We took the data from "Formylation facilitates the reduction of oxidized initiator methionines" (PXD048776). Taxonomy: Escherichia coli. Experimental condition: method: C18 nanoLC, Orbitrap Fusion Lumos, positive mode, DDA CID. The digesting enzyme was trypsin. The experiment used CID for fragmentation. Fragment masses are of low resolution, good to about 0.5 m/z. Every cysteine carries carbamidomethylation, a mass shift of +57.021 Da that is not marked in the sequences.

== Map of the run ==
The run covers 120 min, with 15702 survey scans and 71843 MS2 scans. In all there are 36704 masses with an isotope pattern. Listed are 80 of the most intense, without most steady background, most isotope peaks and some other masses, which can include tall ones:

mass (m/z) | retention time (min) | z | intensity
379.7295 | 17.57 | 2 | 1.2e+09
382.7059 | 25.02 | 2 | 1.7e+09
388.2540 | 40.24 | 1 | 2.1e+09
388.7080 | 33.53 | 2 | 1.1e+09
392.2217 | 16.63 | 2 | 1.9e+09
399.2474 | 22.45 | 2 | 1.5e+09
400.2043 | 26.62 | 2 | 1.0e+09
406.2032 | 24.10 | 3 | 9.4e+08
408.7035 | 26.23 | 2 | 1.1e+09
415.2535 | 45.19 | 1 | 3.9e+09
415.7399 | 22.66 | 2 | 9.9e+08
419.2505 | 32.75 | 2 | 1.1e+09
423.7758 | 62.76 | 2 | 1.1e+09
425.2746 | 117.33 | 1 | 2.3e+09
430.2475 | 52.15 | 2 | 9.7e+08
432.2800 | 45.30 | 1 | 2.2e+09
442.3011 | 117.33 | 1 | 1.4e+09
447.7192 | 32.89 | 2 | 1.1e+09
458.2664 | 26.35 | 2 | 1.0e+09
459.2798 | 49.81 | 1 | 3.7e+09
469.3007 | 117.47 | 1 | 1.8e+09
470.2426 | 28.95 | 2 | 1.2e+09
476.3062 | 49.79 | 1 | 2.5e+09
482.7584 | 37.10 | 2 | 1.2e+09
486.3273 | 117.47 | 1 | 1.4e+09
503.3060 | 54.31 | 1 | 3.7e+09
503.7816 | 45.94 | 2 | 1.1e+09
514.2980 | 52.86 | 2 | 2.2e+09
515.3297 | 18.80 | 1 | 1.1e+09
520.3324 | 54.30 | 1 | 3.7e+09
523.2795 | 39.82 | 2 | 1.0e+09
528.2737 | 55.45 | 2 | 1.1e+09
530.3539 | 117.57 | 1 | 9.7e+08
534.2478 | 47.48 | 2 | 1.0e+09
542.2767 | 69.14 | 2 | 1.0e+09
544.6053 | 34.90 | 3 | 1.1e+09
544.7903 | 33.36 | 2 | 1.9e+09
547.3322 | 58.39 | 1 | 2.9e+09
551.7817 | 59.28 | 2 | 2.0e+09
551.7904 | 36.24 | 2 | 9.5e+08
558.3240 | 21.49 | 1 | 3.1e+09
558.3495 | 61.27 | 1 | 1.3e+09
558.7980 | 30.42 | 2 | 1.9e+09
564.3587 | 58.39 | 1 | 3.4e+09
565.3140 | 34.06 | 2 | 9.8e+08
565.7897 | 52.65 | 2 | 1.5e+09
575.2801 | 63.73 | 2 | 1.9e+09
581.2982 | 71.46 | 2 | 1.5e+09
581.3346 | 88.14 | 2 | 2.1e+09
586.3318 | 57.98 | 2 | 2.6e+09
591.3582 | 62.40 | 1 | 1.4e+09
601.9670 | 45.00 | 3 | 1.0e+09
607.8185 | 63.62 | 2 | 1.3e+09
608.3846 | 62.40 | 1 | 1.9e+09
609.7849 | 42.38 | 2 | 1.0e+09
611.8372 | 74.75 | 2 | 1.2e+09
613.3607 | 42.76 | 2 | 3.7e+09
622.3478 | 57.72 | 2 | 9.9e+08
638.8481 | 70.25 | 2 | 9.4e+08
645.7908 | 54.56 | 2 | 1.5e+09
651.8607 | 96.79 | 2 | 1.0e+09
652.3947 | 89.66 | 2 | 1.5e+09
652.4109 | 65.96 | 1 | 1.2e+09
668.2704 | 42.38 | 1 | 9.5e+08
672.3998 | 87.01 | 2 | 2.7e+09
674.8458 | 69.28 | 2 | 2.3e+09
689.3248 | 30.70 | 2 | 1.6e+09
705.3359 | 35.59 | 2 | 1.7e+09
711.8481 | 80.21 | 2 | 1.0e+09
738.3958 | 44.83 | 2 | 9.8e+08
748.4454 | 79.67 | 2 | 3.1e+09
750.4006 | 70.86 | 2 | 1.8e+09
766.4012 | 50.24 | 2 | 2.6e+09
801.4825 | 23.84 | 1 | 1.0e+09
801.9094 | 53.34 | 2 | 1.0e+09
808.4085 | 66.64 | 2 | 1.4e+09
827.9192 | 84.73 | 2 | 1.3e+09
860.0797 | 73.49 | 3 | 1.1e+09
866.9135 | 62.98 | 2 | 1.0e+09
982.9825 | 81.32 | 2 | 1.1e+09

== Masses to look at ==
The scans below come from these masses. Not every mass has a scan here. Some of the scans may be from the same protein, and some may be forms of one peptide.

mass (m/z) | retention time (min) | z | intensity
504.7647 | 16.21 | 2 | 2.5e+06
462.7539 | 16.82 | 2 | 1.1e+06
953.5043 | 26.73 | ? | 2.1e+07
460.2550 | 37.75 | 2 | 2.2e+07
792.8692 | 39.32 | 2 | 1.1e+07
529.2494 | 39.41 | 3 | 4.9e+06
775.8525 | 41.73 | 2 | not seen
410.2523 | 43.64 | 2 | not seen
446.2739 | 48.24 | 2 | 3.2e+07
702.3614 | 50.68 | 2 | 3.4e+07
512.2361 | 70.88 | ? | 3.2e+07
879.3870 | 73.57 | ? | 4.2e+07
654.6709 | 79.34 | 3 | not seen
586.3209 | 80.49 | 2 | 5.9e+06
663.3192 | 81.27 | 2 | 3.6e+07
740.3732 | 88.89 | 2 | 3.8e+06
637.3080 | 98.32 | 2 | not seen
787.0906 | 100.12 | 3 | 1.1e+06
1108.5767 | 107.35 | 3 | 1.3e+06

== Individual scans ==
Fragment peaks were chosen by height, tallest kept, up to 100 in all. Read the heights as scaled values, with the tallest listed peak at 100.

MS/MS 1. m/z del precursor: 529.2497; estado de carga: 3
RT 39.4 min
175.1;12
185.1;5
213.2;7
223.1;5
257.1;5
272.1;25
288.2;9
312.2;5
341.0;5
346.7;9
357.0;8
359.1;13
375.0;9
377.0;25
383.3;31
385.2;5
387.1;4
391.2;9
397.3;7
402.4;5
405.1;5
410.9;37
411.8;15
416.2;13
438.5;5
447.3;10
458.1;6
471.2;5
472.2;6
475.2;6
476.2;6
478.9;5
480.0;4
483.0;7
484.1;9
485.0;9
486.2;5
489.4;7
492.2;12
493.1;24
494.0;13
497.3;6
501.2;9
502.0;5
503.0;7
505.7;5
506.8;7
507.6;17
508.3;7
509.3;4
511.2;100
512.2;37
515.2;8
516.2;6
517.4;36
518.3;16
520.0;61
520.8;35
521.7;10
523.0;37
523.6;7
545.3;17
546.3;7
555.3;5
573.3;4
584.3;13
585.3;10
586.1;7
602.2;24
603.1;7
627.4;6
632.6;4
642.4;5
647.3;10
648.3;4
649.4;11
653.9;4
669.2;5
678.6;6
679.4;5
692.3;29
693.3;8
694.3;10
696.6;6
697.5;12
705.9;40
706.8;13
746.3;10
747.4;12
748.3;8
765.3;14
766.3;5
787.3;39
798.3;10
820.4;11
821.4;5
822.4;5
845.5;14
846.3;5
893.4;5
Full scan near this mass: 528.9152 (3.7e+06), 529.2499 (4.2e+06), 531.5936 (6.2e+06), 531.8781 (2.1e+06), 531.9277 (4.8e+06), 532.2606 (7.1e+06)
First choice: QTSGDLYQM[+15.9949]EQIR via the M+1 peak [secure]
Peak labels:
  175.1 y1
  288.2 y2
  346.7 y5++
  383.3 b7++
  410.9 y6++
  416.2 y3
  447.3 b8++
  492.2 y7++
  523.0 precursor-H2O+++
  545.3 y4
  546.3 y4 M+1
  602.2 b6
  603.1 b6 M+1
  649.4 b11++
  692.3 y5
  693.3 y5 M+1
  705.9 b12++
  765.3 b7
  766.3 b7 M+1
  820.4 y6
  821.4 y6 M+1
  893.4 b8

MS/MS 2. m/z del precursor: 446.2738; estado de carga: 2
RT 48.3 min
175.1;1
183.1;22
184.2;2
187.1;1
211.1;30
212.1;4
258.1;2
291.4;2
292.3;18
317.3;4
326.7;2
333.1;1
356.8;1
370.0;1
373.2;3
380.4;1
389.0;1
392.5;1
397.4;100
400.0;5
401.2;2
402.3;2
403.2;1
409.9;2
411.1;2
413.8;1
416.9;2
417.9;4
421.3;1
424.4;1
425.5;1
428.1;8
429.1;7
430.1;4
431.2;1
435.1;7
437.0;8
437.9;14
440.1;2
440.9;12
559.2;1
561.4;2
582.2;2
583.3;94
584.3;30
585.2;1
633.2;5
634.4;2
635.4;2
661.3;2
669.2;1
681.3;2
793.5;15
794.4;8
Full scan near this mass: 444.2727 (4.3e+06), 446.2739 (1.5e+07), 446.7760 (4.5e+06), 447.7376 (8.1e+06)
First choice: PLNHLVAK [probable]
Peak labels:
  183.1 a2
  211.1 b2
  317.3 y3
  397.4 y7++

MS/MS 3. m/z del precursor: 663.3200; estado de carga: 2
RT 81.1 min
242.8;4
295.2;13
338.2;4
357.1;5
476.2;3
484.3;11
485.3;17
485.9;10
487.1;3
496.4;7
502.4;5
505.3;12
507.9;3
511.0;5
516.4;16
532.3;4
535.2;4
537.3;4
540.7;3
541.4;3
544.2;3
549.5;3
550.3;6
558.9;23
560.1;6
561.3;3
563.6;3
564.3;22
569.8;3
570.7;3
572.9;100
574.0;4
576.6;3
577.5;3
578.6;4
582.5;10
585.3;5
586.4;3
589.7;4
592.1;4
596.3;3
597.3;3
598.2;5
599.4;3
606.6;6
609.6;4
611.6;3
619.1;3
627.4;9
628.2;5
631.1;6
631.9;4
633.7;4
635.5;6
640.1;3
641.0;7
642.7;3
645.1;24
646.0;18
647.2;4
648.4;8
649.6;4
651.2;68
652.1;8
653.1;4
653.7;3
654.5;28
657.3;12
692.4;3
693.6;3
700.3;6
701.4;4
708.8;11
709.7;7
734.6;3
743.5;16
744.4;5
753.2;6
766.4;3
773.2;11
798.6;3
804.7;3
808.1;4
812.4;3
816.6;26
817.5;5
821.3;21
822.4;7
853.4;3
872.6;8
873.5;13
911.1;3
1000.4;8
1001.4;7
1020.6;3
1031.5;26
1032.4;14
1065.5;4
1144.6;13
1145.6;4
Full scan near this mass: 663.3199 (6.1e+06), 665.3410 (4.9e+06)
First choice: AHFGFNM[+15.9949]PILY [secure]
Peak labels:
  295.2 y2
  338.2 b3-H2O
  505.3 y4
  516.4 b9++
  532.3 a5
  572.9 b10++
  654.5 precursor-H2O++
  657.3 b6-NH3
  766.4 y6
  821.3 b7
  822.4 b7 M+1
  1031.5 b9
  1032.4 b9 M+1
  1144.6 b10
  1145.6 b10 M+1

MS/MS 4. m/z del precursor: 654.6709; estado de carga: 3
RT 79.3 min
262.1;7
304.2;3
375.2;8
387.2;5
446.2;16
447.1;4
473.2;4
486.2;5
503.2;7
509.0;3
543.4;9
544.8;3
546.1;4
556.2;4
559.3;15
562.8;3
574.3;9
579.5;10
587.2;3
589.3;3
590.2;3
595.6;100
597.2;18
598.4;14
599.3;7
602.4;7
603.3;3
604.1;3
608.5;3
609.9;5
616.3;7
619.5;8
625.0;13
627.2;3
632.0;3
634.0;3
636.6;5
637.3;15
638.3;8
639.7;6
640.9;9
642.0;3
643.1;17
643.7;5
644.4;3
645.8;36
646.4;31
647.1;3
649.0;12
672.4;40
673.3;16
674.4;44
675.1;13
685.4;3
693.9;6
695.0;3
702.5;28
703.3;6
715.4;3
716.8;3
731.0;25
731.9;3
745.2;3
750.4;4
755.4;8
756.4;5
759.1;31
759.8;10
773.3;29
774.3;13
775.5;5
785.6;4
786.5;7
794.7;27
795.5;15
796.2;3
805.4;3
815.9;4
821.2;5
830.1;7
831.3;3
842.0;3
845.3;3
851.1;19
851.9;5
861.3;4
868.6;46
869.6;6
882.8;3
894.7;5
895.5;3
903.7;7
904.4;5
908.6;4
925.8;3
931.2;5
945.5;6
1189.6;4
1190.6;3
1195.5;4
First choice: GVM[+15.9949]AALLTPFDQQQALDK [secure]
Peak labels:
  262.1 y2
  304.2 b3
  375.2 y3
  446.2 b5 or y4
  559.3 b6
  574.3 y5
  595.6 y10++
  637.3 y11-NH3++ or y11-H2O++
  645.8 y11++
  649.0 precursor-H2O+++
  672.4 b7
  673.3 b7 M+1
  702.5 y12++ or y6
  755.4 b8-H2O
  756.4 b8-H2O M+1
  759.1 y13++ or b14++
  773.3 b8
  774.3 b8 M+1
  794.7 y14++ or b15++
  851.1 b16++
  945.5 y8
  1189.6 y10
  1190.6 y10 M+1

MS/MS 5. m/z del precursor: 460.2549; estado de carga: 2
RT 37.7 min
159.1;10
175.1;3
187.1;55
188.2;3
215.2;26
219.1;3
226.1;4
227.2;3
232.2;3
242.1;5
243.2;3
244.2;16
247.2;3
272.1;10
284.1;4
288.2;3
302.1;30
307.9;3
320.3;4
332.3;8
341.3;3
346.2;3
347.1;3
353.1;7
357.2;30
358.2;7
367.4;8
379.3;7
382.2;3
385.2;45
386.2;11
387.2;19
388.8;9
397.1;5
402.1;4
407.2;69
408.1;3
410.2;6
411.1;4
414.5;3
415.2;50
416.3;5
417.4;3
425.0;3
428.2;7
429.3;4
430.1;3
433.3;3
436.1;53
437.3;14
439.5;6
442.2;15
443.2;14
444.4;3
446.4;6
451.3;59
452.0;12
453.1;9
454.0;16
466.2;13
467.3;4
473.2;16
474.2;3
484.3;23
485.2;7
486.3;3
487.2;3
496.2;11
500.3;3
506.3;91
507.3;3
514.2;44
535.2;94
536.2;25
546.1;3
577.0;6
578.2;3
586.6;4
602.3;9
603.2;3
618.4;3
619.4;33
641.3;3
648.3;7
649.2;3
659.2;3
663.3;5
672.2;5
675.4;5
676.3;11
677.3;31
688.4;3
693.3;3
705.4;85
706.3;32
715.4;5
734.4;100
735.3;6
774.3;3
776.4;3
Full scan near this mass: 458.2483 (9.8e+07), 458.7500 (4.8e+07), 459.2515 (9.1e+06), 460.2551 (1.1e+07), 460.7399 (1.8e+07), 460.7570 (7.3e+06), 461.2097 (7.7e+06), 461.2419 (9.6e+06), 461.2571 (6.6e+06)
First choice: TLGIVGM[+15.9949]GR [secure]
Peak labels:
  175.1 y1
  187.1 a2
  215.2 b2
  232.2 y2
  244.2 a3
  272.1 b3
  385.2 b4
  386.2 b4 M+1
  436.1 y4
  437.3 y4 M+1
  451.3 precursor-H2O++
  484.3 b5
  485.2 b5 M+1
  535.2 y5
  536.2 y5 M+1
  648.3 y6
  649.2 y6 M+1
  705.4 y7
  706.3 y7 M+1

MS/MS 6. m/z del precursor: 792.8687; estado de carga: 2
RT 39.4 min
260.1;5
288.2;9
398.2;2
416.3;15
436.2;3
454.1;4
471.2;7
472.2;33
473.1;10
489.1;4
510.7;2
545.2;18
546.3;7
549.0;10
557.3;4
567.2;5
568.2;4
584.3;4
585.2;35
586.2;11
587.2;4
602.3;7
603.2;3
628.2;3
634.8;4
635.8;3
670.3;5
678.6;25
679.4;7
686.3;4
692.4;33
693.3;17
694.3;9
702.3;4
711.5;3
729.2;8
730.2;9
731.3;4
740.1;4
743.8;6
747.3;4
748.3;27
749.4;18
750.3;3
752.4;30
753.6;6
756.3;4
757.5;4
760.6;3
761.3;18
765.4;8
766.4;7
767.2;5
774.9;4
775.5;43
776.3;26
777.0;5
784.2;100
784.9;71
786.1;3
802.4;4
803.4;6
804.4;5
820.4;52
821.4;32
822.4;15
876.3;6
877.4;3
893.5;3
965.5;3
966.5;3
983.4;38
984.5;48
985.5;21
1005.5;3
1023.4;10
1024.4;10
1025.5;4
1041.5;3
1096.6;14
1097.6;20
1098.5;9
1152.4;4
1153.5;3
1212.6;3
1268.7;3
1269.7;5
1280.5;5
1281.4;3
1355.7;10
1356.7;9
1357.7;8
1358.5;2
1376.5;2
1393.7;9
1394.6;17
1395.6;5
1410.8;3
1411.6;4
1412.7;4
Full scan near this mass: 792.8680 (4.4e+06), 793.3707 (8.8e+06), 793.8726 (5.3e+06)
First choice: QTSGDLYQM[+15.9949]EQIR [secure]
Peak labels:
  288.2 y2
  398.2 y3-H2O
  416.3 y3
  471.2 b5-H2O
  472.2 b5-NH3
  473.1 b5-NH3 M+1
  545.2 y4
  546.3 y4 M+1
  549.0 y8++
  584.3 b6-H2O
  585.2 b6-NH3
  586.2 b6-NH3 M+1
  602.3 b6
  603.2 b6 M+1
  634.8 y10++
  678.6 y11++
  692.4 y5
  693.3 y5 M+1
  747.3 b7-H2O
  748.3 b7-NH3
  765.4 b7
  784.2 precursor-H2O++
  802.4 y6-H2O
  803.4 y6-NH3
  820.4 y6
  821.4 y6 M+1
  876.3 b8-NH3
  877.4 b8-NH3 M+1
  893.5 b8
  965.5 y7-H2O
  966.5 y7-NH3
  983.4 y7
  1023.4 b9-NH3
  1096.6 y8
  1152.4 b10-NH3
  1153.5 b10-NH3 M+1
  1268.7 y10
  1280.5 b11-NH3
  1281.4 b11-NH3 M+1
  1355.7 y11
  1356.7 y11 M+1
  1393.7 b12-NH3
  1410.8 b12

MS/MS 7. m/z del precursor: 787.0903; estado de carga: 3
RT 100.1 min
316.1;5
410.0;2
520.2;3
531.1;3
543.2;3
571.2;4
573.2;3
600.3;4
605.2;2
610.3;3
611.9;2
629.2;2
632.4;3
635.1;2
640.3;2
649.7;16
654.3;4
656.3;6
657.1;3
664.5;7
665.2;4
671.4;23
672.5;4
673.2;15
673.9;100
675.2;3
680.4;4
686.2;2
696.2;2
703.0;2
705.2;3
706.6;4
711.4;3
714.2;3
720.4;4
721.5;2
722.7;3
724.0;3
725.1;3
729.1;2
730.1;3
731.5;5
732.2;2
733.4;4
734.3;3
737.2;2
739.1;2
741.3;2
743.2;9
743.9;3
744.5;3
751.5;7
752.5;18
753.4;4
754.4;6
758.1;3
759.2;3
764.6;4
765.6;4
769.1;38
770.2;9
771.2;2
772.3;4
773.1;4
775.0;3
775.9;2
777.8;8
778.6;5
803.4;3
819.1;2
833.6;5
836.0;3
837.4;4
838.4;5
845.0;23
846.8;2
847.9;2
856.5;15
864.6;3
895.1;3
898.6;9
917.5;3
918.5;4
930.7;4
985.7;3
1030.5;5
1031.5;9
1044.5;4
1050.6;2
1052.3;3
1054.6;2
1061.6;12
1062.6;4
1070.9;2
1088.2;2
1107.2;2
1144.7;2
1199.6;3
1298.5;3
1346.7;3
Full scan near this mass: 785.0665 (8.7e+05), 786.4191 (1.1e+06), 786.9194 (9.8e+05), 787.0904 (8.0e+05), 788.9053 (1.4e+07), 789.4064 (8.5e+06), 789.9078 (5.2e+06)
First choice: AIIDSADGLPM[+15.9949]VVYNIPALSGVK [secure]
Peak labels:
  571.2 b6
  649.7 b13++
  671.4 y7
  672.5 y7 M+1
  752.5 y14++
  845.0 b16++
  856.5 b9
  898.6 y9
  1031.5 y20++
  1061.6 y10
  1062.6 y10 M+1
  1199.6 b12

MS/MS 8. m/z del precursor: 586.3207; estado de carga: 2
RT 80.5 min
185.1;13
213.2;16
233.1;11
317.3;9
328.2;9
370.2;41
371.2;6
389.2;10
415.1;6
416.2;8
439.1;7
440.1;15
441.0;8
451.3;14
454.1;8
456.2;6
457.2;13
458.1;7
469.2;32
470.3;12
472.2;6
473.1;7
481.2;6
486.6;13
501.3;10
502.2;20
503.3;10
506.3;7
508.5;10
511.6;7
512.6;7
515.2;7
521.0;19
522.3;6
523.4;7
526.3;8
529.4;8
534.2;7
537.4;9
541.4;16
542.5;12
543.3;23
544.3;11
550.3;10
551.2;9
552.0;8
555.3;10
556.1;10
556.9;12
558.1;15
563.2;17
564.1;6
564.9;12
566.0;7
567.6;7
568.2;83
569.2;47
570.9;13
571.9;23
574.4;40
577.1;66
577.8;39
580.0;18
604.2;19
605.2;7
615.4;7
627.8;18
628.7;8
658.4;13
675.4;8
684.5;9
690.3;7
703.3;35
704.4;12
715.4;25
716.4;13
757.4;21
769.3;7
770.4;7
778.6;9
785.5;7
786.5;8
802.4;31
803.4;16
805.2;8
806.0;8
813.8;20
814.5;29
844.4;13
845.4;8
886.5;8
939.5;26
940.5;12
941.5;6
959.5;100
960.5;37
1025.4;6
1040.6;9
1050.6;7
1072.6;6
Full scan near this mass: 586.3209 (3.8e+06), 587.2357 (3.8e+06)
First choice: VLDEFVVHTL [secure]
Peak labels:
  185.1 a2
  213.2 b2
  233.1 y2
  328.2 b3
  370.2 y3
  371.2 y3 M+1
  451.3 y4-H2O
  457.2 b4
  469.2 y4
  470.3 y4 M+1
  550.3 y5-H2O
  568.2 y5
  577.1 precursor-H2O++
  604.2 b5
  605.2 b5 M+1
  675.4 a6
  703.3 b6
  704.4 b6 M+1
  715.4 y6
  716.4 y6 M+1
  802.4 b7
  803.4 b7 M+1
  844.4 y7
  845.4 y7 M+1
  939.5 b8
  940.5 b8 M+1
  959.5 y8
  960.5 y8 M+1
  1040.6 b9
  1072.6 y9

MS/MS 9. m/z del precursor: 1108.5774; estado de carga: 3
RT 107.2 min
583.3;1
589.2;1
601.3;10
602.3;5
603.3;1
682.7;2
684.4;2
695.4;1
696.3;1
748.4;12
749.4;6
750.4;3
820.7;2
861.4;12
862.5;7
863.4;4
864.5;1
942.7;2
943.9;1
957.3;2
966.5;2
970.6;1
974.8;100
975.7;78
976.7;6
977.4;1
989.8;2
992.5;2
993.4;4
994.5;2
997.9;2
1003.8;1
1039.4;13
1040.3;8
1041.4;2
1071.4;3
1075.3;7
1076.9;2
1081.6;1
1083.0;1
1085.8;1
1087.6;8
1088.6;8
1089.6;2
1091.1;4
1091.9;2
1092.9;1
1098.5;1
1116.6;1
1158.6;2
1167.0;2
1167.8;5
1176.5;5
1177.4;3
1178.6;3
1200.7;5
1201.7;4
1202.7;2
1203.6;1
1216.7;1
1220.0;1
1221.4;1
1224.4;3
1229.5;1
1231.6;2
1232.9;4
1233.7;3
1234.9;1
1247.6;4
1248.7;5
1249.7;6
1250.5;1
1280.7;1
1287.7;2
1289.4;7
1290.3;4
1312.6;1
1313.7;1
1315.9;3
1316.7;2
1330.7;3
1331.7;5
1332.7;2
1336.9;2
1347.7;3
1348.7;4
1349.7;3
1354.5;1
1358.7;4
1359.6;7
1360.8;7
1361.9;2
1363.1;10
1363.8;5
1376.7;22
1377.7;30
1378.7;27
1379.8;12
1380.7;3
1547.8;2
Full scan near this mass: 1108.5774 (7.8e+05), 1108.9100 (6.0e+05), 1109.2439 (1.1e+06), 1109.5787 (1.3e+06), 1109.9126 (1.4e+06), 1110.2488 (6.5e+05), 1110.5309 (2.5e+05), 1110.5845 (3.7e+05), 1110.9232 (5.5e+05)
First choice: FIGM[+15.9949]TEPSIIAAEPPNPLVNELIIM[+15.9949]PDIEK [probable]
Peak labels:
  601.3 y5
  602.3 y5 M+1
  748.4 y6
  749.4 y6 M+1
  861.4 y7
  862.5 y7 M+1
  974.8 y17++
  1039.4 y18++
  1176.5 b11
  1177.4 b11 M+1
  1247.6 b12
  1330.7 y11
  1348.7 a13
  1358.7 b13-H2O
  1376.7 b13

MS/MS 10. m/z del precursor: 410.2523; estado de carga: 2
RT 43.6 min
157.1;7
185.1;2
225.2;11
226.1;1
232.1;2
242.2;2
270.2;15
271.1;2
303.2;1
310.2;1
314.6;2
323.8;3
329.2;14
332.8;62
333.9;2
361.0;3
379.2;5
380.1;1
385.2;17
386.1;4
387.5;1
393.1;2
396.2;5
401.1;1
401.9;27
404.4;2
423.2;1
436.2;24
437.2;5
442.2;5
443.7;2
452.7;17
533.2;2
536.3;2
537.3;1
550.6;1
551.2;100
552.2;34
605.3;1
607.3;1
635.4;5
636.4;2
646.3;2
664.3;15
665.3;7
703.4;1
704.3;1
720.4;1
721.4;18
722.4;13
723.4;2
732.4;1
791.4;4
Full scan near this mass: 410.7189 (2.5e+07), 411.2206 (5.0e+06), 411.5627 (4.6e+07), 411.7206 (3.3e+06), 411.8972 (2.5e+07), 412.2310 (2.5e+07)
First choice: PSVILYK [probable]
Peak labels:
  157.1 a2
  379.2 b4-H2O
  380.1 b4-H2O M+1
  536.3 y4
  635.4 y5
  636.4 y5 M+1

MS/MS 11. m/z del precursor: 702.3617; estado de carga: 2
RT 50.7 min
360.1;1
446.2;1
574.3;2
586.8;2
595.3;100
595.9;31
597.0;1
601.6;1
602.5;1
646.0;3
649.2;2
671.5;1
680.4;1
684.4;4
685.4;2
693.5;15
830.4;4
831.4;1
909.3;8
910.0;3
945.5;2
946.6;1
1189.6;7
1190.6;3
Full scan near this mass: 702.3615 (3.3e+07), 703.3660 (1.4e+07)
Compared with scan 4, the neutral mass is about 558.28 Da lighter. Shared peaks include scan 4's y8, y10, y10++ and y11++.
First choice: LTPFDQQQALDK [secure]
Peak labels:
  446.2 y4
  595.3 y10++
  646.0 y11++
  693.5 precursor-H2O++
  945.5 y8
  946.6 y8 M+1
  1189.6 y10
  1190.6 y10 M+1

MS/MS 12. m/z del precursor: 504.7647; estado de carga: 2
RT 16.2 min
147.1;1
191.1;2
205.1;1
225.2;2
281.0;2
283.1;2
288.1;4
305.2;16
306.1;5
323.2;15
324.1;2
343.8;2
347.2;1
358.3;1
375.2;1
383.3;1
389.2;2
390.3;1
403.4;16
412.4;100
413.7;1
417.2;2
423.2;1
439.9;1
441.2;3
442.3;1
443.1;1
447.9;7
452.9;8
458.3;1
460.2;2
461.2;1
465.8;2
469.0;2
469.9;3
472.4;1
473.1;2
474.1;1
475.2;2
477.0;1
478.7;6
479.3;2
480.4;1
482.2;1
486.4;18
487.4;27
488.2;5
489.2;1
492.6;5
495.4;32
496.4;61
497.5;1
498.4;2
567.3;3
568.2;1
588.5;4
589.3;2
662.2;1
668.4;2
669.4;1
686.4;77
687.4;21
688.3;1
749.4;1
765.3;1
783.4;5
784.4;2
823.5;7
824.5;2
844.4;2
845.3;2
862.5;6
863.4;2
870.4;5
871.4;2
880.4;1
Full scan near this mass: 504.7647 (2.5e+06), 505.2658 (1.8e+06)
First choice: NAHPNQSLK [secure]
Peak labels:
  305.2 b3-H2O
  323.2 b3
  343.8 y6++
  403.4 y7-H2O++ or b4-NH3
  412.4 y7++
  447.9 y8++
  495.4 precursor-H2O++
  686.4 y6
  687.4 y6 M+1
  823.5 y7
  824.5 y7 M+1
  844.4 b8-H2O
  862.5 b8
  863.4 b8 M+1

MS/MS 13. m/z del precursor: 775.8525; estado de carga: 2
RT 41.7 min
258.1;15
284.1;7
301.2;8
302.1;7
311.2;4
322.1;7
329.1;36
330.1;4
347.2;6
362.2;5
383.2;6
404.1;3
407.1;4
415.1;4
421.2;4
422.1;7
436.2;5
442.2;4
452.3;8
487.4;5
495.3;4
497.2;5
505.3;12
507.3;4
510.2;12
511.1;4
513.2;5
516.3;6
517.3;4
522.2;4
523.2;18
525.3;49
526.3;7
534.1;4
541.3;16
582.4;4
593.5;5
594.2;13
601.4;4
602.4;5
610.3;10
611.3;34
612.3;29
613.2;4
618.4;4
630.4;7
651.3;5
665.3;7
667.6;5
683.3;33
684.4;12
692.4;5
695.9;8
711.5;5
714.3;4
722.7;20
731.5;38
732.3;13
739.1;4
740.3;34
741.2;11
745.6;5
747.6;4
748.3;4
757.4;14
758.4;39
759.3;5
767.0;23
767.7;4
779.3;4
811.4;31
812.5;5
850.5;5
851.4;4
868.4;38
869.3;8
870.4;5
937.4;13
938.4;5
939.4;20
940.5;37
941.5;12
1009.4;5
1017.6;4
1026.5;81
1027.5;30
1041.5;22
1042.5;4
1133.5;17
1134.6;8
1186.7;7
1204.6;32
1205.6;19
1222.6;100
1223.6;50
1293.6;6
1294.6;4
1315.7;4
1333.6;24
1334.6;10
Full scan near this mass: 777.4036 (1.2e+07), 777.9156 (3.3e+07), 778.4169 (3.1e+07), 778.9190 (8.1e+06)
First choice: ADAAPVSAQETYEQA [secure]
Peak labels:
  258.1 b3
  301.2 a4
  311.2 b4-H2O
  329.1 b4
  347.2 y3
  507.3 b6-H2O
  510.2 y4
  511.1 y4 M+1
  525.3 b6
  526.3 b6 M+1
  594.2 y5-NH3 or b7-H2O
  611.3 y5
  683.3 b8
  684.4 b8 M+1
  740.3 y6
  741.2 y6 M+1
  767.0 precursor-H2O++
  811.4 b9
  812.5 b9 M+1
  850.5 y7-H2O
  868.4 y7
  869.3 y7 M+1
  939.4 y8
  940.5 b10
  941.5 b10 M+1
  1009.4 y9-NH3
  1026.5 y9
  1027.5 y9 M+1
  1041.5 b11
  1042.5 b11 M+1
  1204.6 b12
  1222.6 y11
  1223.6 y11 M+1
  1293.6 y12
  1294.6 y12 M+1
  1315.7 b13-H2O
  1333.6 b13
  1334.6 b13 M+1

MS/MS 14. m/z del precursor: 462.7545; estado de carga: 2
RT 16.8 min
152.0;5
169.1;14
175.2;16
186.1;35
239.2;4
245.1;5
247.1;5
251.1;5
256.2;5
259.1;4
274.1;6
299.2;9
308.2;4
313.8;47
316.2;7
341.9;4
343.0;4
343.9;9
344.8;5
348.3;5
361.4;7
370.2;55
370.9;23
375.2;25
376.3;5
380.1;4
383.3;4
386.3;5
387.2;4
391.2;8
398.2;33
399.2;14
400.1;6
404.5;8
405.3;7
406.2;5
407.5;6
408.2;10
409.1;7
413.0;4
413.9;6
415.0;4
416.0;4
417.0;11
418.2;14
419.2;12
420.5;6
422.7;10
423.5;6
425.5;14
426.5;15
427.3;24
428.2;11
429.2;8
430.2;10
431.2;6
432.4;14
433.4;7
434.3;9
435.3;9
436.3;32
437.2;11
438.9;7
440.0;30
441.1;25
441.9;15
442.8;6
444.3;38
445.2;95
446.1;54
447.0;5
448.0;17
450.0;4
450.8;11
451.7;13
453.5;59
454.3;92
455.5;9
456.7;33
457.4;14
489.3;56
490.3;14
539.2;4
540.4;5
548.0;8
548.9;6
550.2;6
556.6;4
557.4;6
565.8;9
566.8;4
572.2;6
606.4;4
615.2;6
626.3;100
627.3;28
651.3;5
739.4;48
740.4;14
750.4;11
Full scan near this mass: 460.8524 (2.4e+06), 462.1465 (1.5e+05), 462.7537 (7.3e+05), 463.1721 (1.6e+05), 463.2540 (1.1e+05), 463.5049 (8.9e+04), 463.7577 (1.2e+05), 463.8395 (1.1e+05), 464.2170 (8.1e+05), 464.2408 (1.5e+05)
First choice: GQIHNTVR [secure]
Peak labels:
  169.1 b2-NH3
  175.2 y1
  186.1 b2
  256.2 y2-H2O
  274.1 y2
  299.2 b3
  313.8 y5++
  370.2 y6++
  375.2 y3
  376.3 y3 M+1
  408.2 a4
  418.2 b4-H2O
  434.3 y7++
  436.3 b4
  437.2 b4 M+1
  453.5 precursor-H2O++
  489.3 y4
  490.3 y4 M+1
  550.2 b5
  626.3 y5
  627.3 y5 M+1
  651.3 b6
  739.4 y6
  740.4 y6 M+1
  750.4 b7

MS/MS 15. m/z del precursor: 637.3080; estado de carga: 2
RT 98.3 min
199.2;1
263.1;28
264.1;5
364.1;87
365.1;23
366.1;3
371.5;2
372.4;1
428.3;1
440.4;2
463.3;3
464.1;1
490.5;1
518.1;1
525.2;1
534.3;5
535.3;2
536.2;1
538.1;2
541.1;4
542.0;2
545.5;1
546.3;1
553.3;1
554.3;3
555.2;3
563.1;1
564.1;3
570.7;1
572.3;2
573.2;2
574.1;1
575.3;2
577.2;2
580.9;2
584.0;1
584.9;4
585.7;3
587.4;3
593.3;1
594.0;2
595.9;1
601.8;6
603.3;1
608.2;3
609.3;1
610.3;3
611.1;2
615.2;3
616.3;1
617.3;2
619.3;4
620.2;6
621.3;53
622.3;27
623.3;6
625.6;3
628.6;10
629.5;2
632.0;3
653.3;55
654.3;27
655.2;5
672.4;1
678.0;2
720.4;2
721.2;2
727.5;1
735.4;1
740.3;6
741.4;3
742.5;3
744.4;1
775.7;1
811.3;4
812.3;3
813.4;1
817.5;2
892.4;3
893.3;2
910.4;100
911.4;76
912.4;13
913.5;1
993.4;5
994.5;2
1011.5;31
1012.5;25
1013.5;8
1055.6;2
First choice: YGFDAVSAVTPF [secure]
Peak labels:
  263.1 y2
  364.1 y3
  365.1 y3 M+1
  463.3 y4
  464.1 y4 M+1
  534.3 y5
  535.3 y5 M+1
  554.3 b5
  621.3 y6
  622.3 y6 M+1
  628.6 precursor-H2O++
  653.3 b6
  654.3 b6 M+1
  720.4 y7
  740.3 b7
  741.4 b7 M+1
  811.3 b8
  892.4 b9-H2O
  910.4 b9
  993.4 b10-H2O
  994.5 b10-H2O M+1
  1011.5 b10
  1012.5 b10 M+1

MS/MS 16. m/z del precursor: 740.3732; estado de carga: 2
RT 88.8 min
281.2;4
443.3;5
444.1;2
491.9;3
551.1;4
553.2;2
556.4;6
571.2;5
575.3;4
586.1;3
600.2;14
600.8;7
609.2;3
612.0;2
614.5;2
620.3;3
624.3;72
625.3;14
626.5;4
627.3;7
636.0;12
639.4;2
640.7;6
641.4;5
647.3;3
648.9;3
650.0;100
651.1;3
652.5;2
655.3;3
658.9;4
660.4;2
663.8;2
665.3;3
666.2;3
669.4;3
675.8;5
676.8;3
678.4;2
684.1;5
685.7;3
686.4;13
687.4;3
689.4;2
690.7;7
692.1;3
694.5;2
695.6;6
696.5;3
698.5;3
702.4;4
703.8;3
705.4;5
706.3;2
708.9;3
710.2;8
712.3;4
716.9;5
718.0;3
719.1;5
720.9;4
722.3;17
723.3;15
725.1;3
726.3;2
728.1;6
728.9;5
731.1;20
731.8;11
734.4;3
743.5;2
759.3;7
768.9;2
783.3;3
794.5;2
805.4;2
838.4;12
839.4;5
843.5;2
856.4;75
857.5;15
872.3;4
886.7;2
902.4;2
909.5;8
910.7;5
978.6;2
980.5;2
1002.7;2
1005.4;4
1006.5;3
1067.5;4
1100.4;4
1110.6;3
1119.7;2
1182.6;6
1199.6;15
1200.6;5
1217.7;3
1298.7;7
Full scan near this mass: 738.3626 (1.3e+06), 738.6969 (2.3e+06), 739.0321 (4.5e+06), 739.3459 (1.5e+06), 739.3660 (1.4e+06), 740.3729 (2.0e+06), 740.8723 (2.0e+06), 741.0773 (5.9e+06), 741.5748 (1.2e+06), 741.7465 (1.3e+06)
Against scan 7, this peptide measures about 879.52 Da lighter. The peaks in common include that scan's b6, b9 and b12.
First choice: AIIDSADGLPM[+15.9949]VVY [secure]
Peak labels:
  281.2 y2
  553.2 b6-H2O
  571.2 b6
  624.3 y5
  625.3 y5 M+1
  686.4 b7
  687.4 b7 M+1
  731.1 precursor-H2O++
  794.5 y7
  838.4 b9-H2O
  839.4 b9-H2O M+1
  856.4 b9
  857.5 b9 M+1
  909.5 y8
  980.5 y9
  1067.5 y10
  1182.6 y11
  1199.6 b12
  1200.6 b12 M+1
  1298.7 b13

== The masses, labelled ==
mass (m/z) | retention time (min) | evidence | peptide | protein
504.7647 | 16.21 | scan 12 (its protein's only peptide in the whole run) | NAHPNQSLK | rdsA (rests on one peptide)
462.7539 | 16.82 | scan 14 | GQIHNTVR | ppnN
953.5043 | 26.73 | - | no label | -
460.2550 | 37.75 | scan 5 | TLGIVGM[+15.9949]GR | tkrA (or a close relative)
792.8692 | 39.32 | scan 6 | QTSGDLYQM[+15.9949]EQIR | nanA
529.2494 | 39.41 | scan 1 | QTSGDLYQM[+15.9949]EQIR via the M+1 peak | nanA
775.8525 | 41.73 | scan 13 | ADAAPVSAQETYEQA | yggE
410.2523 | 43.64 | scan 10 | PSVILYK | tkrA (or a close relative)
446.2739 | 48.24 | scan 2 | PLNHLVAK | trpA
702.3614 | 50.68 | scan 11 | LTPFDQQQALDK | nanA
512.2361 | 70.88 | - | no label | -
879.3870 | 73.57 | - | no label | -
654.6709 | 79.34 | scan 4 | GVM[+15.9949]AALLTPFDQQQALDK | nanA
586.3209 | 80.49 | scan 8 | VLDEFVVHTL | ppnN
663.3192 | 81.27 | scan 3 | AHFGFNM[+15.9949]PILY | tkrA (or a close relative)
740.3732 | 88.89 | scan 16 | AIIDSADGLPM[+15.9949]VVY | nanA
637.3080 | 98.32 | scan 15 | YGFDAVSAVTPF | nanA
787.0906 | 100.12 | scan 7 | AIIDSADGLPM[+15.9949]VVYNIPALSGVK | nanA
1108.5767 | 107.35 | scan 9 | FIGM[+15.9949]TEPSIIAAEPPNPLVNELIIM[+15.9949]PDIEK | ppnN

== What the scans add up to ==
- Scans 1, 4, 6, 7, 11, 15 and 16: 6 peptides of N-acetylneuraminate lyase (nanA, P0A6L5). These scans cover residues 7-24, 98-109, 124-146 and 166-178 of its 297 residues.
- Scans 3, 5 and 10: 3 peptides of Glyoxylate/hydroxypyruvate reductase B (tkrA, P58220). These scans cover residues 3-9, 147-155 and 164-174 of its 324 residues. Each could also come from a close relative.
- Scans 8, 9 and 14: 3 peptides of Pyrimidine/purine nucleotide 5'-monophosphate nucleosidase (ppnN, P0ADS0). These scans cover residues 109-116, 211-240 and 298-307 of its 454 residues.